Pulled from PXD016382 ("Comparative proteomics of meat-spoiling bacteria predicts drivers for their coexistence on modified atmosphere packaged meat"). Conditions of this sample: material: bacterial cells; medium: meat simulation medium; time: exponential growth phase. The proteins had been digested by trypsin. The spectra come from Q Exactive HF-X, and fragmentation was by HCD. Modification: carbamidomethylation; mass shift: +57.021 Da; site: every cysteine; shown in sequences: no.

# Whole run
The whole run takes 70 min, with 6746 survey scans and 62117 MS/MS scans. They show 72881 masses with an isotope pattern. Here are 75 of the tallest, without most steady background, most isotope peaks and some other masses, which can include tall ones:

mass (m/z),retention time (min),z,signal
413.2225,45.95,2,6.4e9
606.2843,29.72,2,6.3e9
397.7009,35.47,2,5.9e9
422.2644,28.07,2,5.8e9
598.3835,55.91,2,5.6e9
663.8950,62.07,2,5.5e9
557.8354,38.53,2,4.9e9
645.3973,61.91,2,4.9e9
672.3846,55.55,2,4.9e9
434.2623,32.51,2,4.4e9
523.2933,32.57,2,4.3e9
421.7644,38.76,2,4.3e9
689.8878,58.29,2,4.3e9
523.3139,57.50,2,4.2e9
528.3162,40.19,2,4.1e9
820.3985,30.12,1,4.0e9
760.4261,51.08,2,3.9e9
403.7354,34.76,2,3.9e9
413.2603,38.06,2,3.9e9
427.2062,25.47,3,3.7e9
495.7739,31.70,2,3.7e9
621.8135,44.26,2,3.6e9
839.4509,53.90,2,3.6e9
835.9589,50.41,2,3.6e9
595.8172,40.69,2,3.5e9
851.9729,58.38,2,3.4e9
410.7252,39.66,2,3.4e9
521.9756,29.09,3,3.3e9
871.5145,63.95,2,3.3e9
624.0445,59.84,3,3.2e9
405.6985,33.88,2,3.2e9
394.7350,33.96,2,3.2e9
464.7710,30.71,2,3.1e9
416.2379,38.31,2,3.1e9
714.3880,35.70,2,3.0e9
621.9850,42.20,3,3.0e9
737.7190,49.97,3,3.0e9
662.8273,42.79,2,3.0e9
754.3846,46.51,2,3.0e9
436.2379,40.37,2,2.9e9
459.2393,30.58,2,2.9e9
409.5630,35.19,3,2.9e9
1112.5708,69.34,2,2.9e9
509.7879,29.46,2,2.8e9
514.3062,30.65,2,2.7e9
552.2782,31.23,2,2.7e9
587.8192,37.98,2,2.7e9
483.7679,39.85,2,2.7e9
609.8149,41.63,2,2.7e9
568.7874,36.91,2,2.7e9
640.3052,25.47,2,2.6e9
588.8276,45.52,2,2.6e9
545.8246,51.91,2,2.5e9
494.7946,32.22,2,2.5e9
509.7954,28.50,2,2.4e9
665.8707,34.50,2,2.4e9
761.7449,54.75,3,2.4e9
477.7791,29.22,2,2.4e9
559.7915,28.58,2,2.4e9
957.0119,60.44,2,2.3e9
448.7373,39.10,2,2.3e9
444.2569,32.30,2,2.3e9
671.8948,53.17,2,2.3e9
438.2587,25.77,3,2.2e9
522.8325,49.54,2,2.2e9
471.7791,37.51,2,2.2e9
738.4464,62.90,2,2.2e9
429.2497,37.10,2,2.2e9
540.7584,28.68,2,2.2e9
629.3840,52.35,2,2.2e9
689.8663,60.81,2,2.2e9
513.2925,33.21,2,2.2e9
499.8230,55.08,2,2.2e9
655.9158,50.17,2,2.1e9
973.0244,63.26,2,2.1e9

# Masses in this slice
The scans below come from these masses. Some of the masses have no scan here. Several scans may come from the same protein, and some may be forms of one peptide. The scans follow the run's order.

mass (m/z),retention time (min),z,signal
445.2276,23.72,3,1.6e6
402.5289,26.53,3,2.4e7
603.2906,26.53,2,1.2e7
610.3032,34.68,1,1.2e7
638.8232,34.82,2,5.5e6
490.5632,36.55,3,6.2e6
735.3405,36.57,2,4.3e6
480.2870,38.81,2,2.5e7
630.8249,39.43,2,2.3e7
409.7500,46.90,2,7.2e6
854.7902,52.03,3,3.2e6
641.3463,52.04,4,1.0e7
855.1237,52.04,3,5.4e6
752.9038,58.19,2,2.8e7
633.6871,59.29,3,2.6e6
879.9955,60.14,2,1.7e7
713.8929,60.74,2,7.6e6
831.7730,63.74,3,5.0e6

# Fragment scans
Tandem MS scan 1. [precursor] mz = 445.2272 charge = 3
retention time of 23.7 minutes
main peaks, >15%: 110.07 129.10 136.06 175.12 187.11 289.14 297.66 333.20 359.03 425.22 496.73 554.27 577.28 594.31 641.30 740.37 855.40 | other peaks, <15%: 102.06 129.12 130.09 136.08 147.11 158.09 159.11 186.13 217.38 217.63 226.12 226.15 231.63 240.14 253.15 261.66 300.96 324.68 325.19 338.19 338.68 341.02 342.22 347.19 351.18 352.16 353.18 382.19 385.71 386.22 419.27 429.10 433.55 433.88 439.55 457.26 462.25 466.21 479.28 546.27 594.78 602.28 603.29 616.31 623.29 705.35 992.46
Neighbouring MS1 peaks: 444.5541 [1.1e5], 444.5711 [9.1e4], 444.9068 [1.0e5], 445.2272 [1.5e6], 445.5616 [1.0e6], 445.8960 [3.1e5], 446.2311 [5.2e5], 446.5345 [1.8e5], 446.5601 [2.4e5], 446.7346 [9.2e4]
Fragment matches: y1 175.12 | y2 338.19 | y3 425.22 | y4 554.27 | y5 641.30 | y6 740.37 | y7 855.40 | y8 992.46 | y8++ 496.73 | y9++ 546.27 | y10++ 603.29 | b3 342.22 | b4 479.28 | b4++ 240.14 | b5 594.31 | b5++ 297.66 | b6++ 347.19 | y1-NH3 158.09 | y5-H2O 623.29 | y10-NH3++ 594.78 | b2-NH3 226.12 | b4-NH3 462.25 | b4-NH3++ 231.63 | b5-NH3 577.28 | b5-NH3++ 289.14 | b6-NH3++ 338.68 | b7-NH3++ 382.19 | prec-NH3+++ 439.55 | int VS-CO 159.11 | int VS 187.11 | int NVH 351.18 | int NVHD 466.21 | immonium E 102.06 | immonium H 110.07 | immonium R 129.12 | immonium Y 136.08
Candidate peptides: {"KNVHDVSESYR": "99%"}
From: Thiol reductant ABC exporter subunit CydD (cydD, A0A2R7ZYA6)

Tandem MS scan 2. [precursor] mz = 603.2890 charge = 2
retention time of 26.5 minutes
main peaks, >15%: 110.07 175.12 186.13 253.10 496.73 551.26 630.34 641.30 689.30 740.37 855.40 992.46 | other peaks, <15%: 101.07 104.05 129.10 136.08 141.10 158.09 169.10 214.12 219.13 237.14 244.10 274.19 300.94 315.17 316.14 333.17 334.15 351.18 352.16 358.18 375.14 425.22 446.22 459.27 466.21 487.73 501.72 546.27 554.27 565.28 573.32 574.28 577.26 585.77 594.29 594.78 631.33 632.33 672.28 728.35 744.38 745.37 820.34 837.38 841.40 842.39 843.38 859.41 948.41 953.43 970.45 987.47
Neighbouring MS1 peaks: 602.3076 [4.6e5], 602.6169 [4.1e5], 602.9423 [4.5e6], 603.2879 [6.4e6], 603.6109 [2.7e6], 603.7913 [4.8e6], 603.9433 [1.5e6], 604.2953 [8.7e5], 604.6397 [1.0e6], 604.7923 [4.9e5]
Compared with scan 1, this peptide measures about 128.10 Da lighter. The peaks in common include that scan's y3, y4, y5, y6, y7, y8, y8++ and y9++. Moved by the same mass: that scan's b3 to 214.12 (b2 here), b4 to 351.18 (b3 here), b5 to 466.21 (b4 here).
Fragment matches: y1 175.12 | y3 425.22 | y4 554.27 | y5 641.30 | y6 740.37 | y7 855.40 | y8 992.46 | y8++ 496.73 | y9++ 546.27 | b2 214.12 | b3 351.18 | b4 466.21 | b5 565.28 | y1-NH3 158.09 | y7-H2O 837.38 | y8-H2O++ 487.73 | b3-H2O 333.17 | b3-NH3 334.15 | a2 186.13 | prec-NH3++ 594.78 | int VH 237.14 | int HD 253.10 | immonium H 110.07 | immonium Y 136.08
Candidate peptides: {"NVHDVSESYR": "99%"}
From: Thiol reductant ABC exporter subunit CydD (cydD, A0A2R7ZYA6)

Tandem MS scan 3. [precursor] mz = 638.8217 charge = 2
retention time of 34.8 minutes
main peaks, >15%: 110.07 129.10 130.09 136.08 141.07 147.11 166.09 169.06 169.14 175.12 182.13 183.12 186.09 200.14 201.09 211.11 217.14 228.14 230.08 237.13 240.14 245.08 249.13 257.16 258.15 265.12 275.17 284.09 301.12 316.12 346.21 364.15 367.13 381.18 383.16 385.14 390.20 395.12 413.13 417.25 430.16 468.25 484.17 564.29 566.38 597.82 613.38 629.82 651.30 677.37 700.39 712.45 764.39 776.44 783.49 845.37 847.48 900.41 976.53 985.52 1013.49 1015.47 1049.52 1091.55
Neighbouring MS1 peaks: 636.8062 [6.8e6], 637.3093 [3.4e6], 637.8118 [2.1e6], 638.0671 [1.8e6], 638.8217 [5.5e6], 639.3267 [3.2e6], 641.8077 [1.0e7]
Fragment matches: y1 147.11 | y2 275.17 | y3 346.21 | y4 417.25 | y5 564.29 | y6 677.37 | y7 776.44 | y8 847.48 | y9 976.53 | y10 1091.55 | b2 186.09 | b3 301.12 | b4 430.16 | y1-H2O 129.10 | y1-NH3 130.09 | y2-H2O 257.16 | y2-NH3 258.15 | y6-CH4SO 613.38 | y7-CH4SO 712.45 | y8-CH4SO 783.49 | b2-NH3 169.06 | b3-NH3 284.09 | b4-NH3 413.13 | b5-NH3 484.17 | prec-H2O++ 629.82 | int DEA 316.12
Candidate peptides: {"ANDEAVLM(ox)AAQK": "99%"}
From: Thiol reductant ABC exporter subunit CydD (cydD, A0A2R7ZYA6)

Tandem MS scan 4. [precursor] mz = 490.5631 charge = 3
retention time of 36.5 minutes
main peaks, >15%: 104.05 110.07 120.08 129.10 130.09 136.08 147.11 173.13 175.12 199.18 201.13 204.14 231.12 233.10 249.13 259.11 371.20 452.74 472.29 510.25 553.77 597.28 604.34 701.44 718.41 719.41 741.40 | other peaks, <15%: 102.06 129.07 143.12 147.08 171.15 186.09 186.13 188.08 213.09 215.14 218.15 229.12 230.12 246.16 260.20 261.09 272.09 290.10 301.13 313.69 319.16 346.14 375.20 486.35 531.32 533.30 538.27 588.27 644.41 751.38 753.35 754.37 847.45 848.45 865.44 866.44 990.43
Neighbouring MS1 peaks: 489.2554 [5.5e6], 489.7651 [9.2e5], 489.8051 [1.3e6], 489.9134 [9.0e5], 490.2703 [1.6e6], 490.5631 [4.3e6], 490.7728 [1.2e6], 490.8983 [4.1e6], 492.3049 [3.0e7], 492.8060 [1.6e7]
Fragment matches: y1 147.11 | y2 204.14 | y3 319.16 | y5 533.30 | y6 604.34 | y7 741.40 | y7++ 371.20 | y8++ 452.74 | y9++ 510.25 | y10++ 553.77 | y11++ 597.28 | y1-H2O 129.10 | y1-NH3 130.09 | y2-H2O 186.13 | b2-H2O 259.11 | b3-H2O 346.14 | a1 102.06 | a2 249.13 | int LD-CO 201.13 | int TL 215.14 | int LD 229.12 | int SSD-H2O 272.09 | int SSD 290.10 | immonium H 110.07 | immonium F 120.08 | immonium Y 136.08
Candidate peptides: {"EFSSDYHATLDGK": "99%"}
From: Thiol reductant ABC exporter subunit CydD (cydD, A0A2R7ZYA6)

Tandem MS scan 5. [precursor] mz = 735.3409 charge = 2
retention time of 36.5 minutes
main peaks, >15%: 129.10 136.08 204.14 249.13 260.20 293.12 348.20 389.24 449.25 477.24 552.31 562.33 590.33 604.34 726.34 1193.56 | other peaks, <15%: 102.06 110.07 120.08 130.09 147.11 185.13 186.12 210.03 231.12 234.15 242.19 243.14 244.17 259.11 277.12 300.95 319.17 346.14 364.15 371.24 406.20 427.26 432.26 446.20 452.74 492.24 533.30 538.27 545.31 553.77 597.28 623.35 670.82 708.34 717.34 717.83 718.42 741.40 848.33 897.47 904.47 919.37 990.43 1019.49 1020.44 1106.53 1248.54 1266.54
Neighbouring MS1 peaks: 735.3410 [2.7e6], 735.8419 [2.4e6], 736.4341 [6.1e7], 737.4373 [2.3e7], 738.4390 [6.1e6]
Same neutral mass as scan 4, in a different charge state and at about the same time. Recurring here: scan 4's y2, y3, y5, y6, y7, y8++, y10++ and y11++.
Fragment matches: y1 147.11 | y2 204.14 | y3 319.17 | y5 533.30 | y6 604.34 | y7 741.40 | y8 904.47 | y8++ 452.74 | y9 1019.49 | y10 1106.53 | y10++ 553.77 | y11 1193.56 | y11++ 597.28 | y12++ 670.82 | b2 277.12 | b3 364.15 | b11 1266.54 | y1-H2O 129.10 | y1-NH3 130.09 | y2-H2O 186.12 | b2-H2O 259.11 | b3-H2O 346.14 | b7-H2O 848.33 | b8-H2O 919.37 | b11-H2O 1248.54 | a1 102.06 | a2 249.13 | prec-H2O++ 726.34 | immonium H 110.07 | immonium F 120.08 | immonium Y 136.08
Candidate peptides: {"EFSSDYHATLDGK": "99%"}
From: Thiol reductant ABC exporter subunit CydD (cydD, A0A2R7ZYA6)

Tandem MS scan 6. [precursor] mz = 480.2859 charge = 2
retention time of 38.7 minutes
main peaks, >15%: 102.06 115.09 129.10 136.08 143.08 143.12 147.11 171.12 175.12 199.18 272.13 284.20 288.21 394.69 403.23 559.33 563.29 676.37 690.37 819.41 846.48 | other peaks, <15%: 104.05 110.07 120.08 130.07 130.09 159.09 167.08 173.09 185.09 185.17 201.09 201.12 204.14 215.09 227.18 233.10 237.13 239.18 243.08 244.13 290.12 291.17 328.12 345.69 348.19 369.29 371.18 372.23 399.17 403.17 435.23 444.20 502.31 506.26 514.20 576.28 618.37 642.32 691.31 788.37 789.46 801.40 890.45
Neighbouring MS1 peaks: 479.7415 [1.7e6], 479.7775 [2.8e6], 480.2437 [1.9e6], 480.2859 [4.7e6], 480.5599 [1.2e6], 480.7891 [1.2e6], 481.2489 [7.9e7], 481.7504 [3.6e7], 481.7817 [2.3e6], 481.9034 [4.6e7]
Fragment matches: y1 147.11 | y2 204.14 | y3 291.17 | y4 348.19 | y5 435.23 | y6 506.26 | y7 563.29 | y8 676.37 | y9 789.46 | y10 846.48 | b2 171.12 | b3 284.20 | y1-H2O 129.10 | y1-NH3 130.09 | a2 143.12
Candidate peptides: {"IGLIGASGSGK": "99%"}
From: Thiol reductant ABC exporter subunit CydD (cydD, A0A2R7ZYA6)
Another precursor seems to contribute: AAEMGVDIR, 2+, precursor 481.25. Ions: b2 143.08 | y1 175.12 | b3 272.13 | y2 288.21 | b4 403.17 | y3 403.23 | y4 502.31 | y5 559.33 | y6 690.37 | y7 819.41 | y8 890.45

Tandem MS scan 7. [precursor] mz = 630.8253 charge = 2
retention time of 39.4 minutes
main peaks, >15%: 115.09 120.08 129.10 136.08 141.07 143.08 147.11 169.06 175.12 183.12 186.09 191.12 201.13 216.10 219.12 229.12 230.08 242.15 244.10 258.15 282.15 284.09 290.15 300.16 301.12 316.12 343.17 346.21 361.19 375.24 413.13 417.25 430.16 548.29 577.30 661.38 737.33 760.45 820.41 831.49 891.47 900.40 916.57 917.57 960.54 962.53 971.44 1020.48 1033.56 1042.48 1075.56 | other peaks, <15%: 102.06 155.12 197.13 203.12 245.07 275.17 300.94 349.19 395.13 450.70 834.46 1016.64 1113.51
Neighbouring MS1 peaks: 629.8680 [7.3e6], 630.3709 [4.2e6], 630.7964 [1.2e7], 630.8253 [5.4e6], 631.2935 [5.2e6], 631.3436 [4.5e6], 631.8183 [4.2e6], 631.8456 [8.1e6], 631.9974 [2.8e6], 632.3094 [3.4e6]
Compared with scan 3, this peptide measures about 15.99 Da lighter. The peaks in common include scan 3's b2, b3, b4, y1, y2, y3 and y4. Moved by the same mass: that scan's y5 to 548.29, y6 to 661.38, y7 to 760.45, y8 to 831.49, y9 to 960.54.
Fragment matches: y1 147.11 | y2 275.17 | y3 346.21 | y4 417.25 | y5 548.29 | y6 661.38 | y7 760.45 | y8 831.49 | y9 960.54 | y10 1075.56 | b2 186.09 | b3 301.12 | b4 430.16 | y1-H2O 129.10 | y2-NH3 258.15 | b2-NH3 169.06 | b3-NH3 284.09 | b4-NH3 413.13 | int EAV-H2O 282.15 | int EAV 300.16 | int DEA 316.12 | immonium E 102.06
Candidate peptides: {"ANDEAVLMAAQK": "99%"}
From: Thiol reductant ABC exporter subunit CydD (cydD, A0A2R7ZYA6)
Another precursor seems to contribute: FAAAYCSDLSR, 2+, precursor 630.80. Ions: y1 175.12 | b2 219.12 | b3 290.15 | b4 361.19 | y3 375.24 | y5 577.30 | y6 737.33 | y7 900.40 | y8 971.44 | y9 1042.48 | y10 1113.51

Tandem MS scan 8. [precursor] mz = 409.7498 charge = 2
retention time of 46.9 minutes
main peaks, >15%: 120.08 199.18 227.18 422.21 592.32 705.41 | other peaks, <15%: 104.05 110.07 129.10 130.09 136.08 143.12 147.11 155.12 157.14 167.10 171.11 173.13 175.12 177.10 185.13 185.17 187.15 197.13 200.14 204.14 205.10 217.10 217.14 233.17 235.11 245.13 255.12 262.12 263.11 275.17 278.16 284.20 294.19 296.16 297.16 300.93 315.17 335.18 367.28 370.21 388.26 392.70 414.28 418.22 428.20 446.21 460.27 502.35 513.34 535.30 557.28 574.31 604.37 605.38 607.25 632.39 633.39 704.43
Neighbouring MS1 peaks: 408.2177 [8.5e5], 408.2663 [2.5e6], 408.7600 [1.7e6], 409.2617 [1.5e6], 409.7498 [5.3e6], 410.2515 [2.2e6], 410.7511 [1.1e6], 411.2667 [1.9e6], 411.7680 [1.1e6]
Fragment matches: y1 147.11 | y2 278.16 | y3 335.18 | y4 422.21 | y5 535.30 | y6 592.32 | y7 705.41 | b2 227.18 | b3 284.20 | y1-H2O 129.10 | y1-NH3 130.09 | y6-H2O 574.31 | a2 199.18 | int LG-CO 143.12 | int LG 171.11 | int GLSG 315.17 | immonium M 104.05
Candidate peptides: {"LLGLSGMK": "99%"}
From: Thiol reductant ABC exporter subunit CydD (cydD, A0A2R7ZYA6)

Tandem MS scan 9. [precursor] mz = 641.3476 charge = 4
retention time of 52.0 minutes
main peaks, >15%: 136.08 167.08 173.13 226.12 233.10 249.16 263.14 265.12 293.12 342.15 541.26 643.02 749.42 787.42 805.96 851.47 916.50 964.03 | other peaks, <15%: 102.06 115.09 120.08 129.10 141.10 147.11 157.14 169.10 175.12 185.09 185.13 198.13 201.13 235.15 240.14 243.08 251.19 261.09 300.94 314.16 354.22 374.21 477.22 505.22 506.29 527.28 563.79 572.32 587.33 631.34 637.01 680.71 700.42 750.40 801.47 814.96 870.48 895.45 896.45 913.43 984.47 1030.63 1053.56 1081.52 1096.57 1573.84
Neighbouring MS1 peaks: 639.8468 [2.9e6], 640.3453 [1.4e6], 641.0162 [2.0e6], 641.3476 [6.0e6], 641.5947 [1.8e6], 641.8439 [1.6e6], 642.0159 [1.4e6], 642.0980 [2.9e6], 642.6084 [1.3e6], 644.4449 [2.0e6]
Fragment matches: y1 175.12 | y5 587.33 | y6 700.42 | y7 801.47 | y8 916.50 | y9 1053.56 | y9++ 527.28 | y13 1573.84 | y13++ 787.42 | y14++ 851.47 | y16++ 964.03 | y16+++ 643.02 | y17+++ 680.71 | b2 261.09 | b2-H2O 243.08 | b3-H2O 342.15 | b4-H2O 505.22 | a1 102.06 | a2 233.10 | int LA-CO 157.14 | int LA 185.13 | int PQ-CO 198.13 | int PQ 226.12 | int VY-CO 235.15 | int VY 263.14 | int PQK 354.22 | int YIP 374.21 | immonium F 120.08 | immonium Y 136.08
Candidate peptides: {"EMVYIPQKPYLFHDTLANNIR": "90%"}
From: Thiol reductant ABC exporter subunit CydD (cydD, A0A2R7ZYA6)

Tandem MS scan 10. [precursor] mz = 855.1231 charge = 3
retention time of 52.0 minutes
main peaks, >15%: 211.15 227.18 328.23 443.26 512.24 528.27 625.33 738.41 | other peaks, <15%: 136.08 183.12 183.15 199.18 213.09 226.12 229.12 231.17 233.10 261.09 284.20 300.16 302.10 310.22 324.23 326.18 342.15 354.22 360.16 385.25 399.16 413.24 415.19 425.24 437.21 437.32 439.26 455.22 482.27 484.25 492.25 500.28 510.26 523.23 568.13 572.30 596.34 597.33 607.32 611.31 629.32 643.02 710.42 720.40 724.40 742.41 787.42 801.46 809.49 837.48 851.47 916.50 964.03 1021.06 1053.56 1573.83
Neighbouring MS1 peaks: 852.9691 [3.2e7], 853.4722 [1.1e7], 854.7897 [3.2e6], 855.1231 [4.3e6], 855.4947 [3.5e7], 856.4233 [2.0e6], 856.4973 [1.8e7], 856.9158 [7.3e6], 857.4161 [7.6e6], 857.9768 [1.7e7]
Fragment matches: y7 801.46 | y8 916.50 | y9 1053.56 | y13 1573.83 | y13++ 787.42 | y14++ 851.47 | y16++ 964.03 | b2 261.09 | b3 360.16 | b4 523.23 | b10++ 625.33 | b3-H2O 342.15 | a2 233.10 | immonium Y 136.08
Candidate peptides: {"EMVYIPQKPYLFHDTLANNIR picked at isotope +1": "90%"}
From: Thiol reductant ABC exporter subunit CydD (cydD, A0A2R7ZYA6)

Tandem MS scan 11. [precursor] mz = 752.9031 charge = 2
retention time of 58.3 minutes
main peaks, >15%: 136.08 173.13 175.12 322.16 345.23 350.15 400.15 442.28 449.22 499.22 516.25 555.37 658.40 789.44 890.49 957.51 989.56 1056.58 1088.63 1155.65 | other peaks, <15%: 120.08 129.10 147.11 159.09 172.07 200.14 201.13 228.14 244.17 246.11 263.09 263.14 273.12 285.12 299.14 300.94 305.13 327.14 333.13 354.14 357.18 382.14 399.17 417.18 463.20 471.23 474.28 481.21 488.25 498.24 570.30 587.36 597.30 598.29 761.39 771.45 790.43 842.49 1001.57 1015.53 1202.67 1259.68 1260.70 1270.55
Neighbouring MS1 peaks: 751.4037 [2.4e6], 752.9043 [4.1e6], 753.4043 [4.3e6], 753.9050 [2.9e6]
Fragment matches: y1 175.12 | y3 345.23 | y4 474.28 | y5 587.36 | y6 658.40 | y7 789.44 | y8 890.49 | y9 989.56 | y10 1088.63 | y11 1202.67 | b3 246.11 | b5 417.18 | b6 516.25 | b4-H2O 285.12 | b5-H2O 399.17 | b5-NH3 400.15 | b6-H2O 498.24 | b6-NH3 499.22 | b7-H2O 597.30 | b7-NH3 598.29 | a6 488.25 | int GN 172.07 | int VT-CO 173.13 | int VT 201.13 | int TGN 273.12
Candidate peptides: {"SGTGNVVTMALEGIR": "99%"}
From: Thiol reductant ABC exporter subunit CydD (cydD, A0A2R7ZYA6)

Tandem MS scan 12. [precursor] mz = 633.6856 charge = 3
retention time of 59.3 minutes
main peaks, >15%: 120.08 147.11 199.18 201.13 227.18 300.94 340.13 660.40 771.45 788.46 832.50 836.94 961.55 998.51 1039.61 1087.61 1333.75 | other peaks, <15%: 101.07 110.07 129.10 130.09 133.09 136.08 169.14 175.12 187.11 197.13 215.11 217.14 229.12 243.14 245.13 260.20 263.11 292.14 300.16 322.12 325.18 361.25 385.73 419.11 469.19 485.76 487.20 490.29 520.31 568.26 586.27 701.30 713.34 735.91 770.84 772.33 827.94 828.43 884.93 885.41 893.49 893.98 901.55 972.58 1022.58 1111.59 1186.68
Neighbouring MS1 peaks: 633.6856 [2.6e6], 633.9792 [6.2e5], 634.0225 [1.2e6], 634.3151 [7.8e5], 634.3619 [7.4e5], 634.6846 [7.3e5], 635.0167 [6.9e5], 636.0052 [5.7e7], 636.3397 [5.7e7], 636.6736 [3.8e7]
Fragment matches: y1 147.11 | y2 260.20 | y3 361.25 | y4 490.29 | y6 660.40 | y7 788.46 | y8 901.55 | y9 972.58 | y10 1087.61 | y11 1186.68 | y12 1333.75 | y13++ 735.91 | y15++ 836.94 | y16++ 893.49 | b2 227.18 | b9 998.51 | b10 1111.59 | y1-H2O 129.10 | y1-NH3 130.09 | y7-H2O++ 385.73 | y15-H2O++ 827.94 | y15-NH3++ 828.43 | a2 199.18 | int VD-CO 187.11 | int LS 201.13 | int VD 215.11 | int LE 243.14 | int DAL 300.16 | int SN(deam)H-H2O 322.12 | int SN(deam)H 340.13 | int SN(deam)HF 487.20 | immonium Q 101.07 | immonium H 110.07 | immonium F 120.08
Candidate peptides: {"ILSN(deam)HFVDALQGLETLK": "95%"}
From: Thiol reductant ABC exporter subunit CydD (cydD, A0A2R7ZYA6)

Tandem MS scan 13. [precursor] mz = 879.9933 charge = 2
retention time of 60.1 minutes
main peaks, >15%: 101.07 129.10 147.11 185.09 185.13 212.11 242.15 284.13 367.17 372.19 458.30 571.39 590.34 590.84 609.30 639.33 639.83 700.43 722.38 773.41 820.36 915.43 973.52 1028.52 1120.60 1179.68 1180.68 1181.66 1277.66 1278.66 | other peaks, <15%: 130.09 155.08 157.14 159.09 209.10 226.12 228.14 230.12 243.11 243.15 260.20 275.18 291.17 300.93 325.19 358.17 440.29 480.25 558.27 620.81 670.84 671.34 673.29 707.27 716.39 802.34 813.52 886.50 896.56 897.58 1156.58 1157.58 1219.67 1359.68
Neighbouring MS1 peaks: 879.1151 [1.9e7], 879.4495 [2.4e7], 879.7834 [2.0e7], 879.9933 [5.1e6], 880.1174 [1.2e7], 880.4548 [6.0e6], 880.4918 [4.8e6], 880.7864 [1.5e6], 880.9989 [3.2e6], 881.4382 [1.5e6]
Fragment matches: y1 147.11 | y2 275.18 | y6 716.39 | y7 773.41 | y8 886.50 | y9 973.52 | y10 1120.60 | y11 1219.67 | b2 185.13 | y1-H2O 129.10 | y1-NH3 130.09 | y13-H2O++ 722.38 | a2 157.14 | immonium Q 101.07
Candidate peptides: {"ALLNQVFSLGPNMVQK": "99%"}
From: Thiol reductant ABC exporter subunit CydD (cydD, A0A2R7ZYA6)

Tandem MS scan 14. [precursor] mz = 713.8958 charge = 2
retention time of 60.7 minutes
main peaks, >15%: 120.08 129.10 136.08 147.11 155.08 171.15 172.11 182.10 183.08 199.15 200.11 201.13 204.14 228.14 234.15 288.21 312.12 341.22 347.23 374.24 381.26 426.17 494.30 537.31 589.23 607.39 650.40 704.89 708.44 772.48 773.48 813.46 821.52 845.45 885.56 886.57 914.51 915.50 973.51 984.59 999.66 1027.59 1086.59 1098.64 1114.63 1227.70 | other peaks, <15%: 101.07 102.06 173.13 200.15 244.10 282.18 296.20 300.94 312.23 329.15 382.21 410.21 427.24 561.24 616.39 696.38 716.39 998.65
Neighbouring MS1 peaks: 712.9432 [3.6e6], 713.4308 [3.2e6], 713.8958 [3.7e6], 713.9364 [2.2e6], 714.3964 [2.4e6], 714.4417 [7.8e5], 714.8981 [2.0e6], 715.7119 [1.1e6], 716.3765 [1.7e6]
Fragment matches: y1 147.11 | y2 234.15 | y3 347.23 | y4 494.30 | y5 607.39 | y6 708.44 | y7 821.52 | y8 984.59 | y9 1098.64 | b2 200.11 | b3 329.15 | y1-H2O 129.10 | b2-H2O 182.10 | b2-NH3 183.08 | b3-NH3 312.12 | b4-NH3 426.17 | b5-NH3 589.23 | a1 101.07 | a2 172.11 | prec-H2O++ 704.89 | immonium E 102.06 | immonium F 120.08 | immonium Y 136.08
Candidate peptides: {"QAENYITLFLSK": "99%"}
From: Thiol reductant ABC exporter subunit CydD (cydD, A0A2R7ZYA6)
Another precursor seems to contribute: VVISLTYIYGIGK, 2+, precursor 713.43. Ions: b2 199.15 | y2 204.14 | b3 312.23 | y4 374.24 | y5 537.31 | y6 650.40 | y7 813.46 | y8 914.51 | y9 1027.59 | y10 1114.63

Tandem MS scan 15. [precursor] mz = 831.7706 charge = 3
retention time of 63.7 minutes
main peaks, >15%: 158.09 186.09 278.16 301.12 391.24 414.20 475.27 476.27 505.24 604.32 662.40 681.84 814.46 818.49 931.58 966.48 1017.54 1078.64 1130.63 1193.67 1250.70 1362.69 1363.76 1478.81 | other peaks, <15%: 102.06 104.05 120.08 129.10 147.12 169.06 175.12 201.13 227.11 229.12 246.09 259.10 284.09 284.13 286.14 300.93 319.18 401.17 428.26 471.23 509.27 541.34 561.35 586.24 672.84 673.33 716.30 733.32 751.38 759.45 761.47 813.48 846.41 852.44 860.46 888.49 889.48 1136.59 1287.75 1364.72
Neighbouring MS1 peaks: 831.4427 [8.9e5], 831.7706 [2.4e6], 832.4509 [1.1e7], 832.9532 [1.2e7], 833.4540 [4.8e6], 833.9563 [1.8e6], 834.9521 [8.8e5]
Fragment matches: y1 175.12 | y3 319.18 | y5 505.24 | y6 604.32 | y7 751.38 | y8 852.44 | y9 966.48 | y11 1136.59 | y13 1362.69 | y13++ 681.84 | b7 759.45 | b8 888.49 | b9 1017.54 | b9++ 509.27 | b10 1130.63 | y1-NH3 158.09 | y13-H2O++ 672.84 | y13-NH3++ 673.33 | int PEG 284.13 | int VGE 286.14 | int EGLN 414.20 | int GLKE 428.26 | immonium E 102.06 | immonium F 120.08
Candidate peptides: {"AGLKEFIEELPEGLNTFVGESGR picked at isotope +1": "99%"}
From: Thiol reductant ABC exporter subunit CydD (cydD, A0A2R7ZYA6)

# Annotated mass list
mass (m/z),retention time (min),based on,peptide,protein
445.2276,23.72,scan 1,KNVHDVSESYR,cydD
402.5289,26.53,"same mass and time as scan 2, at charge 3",NVHDVSESYR,cydD
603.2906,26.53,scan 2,NVHDVSESYR,cydD
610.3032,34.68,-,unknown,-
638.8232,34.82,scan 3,ANDEAVLM(ox)AAQK,cydD
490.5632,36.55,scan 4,EFSSDYHATLDGK,cydD
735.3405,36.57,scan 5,EFSSDYHATLDGK,cydD
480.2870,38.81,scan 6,IGLIGASGSGK,cydD
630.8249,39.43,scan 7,ANDEAVLMAAQK,cydD
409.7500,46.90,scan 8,LLGLSGMK,cydD
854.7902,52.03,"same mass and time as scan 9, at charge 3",EMVYIPQKPYLFHDTLANNIR,cydD
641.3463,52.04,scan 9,EMVYIPQKPYLFHDTLANNIR,cydD
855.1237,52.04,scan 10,EMVYIPQKPYLFHDTLANNIR picked at isotope +1,cydD
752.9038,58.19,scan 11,SGTGNVVTMALEGIR,cydD
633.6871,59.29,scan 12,ILSN(deam)HFVDALQGLETLK,cydD
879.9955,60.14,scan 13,ALLNQVFSLGPNMVQK,cydD
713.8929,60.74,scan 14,QAENYITLFLSK,cydD
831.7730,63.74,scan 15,AGLKEFIEELPEGLNTFVGESGR picked at isotope +1,cydD

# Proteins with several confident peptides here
- Scans 1, 2, 3, 4, 5, 6, 7, 8, 9, 10, 11, 12, 13, 14 and 15: 12 peptides of Thiol reductant ABC exporter subunit CydD (cydD, A0A2R7ZYA6). These scans cover residues 6-13, 92-134, 191-207, 217-227, 289-301, 365-375, 412-432 and 438-472 of its 580 residues.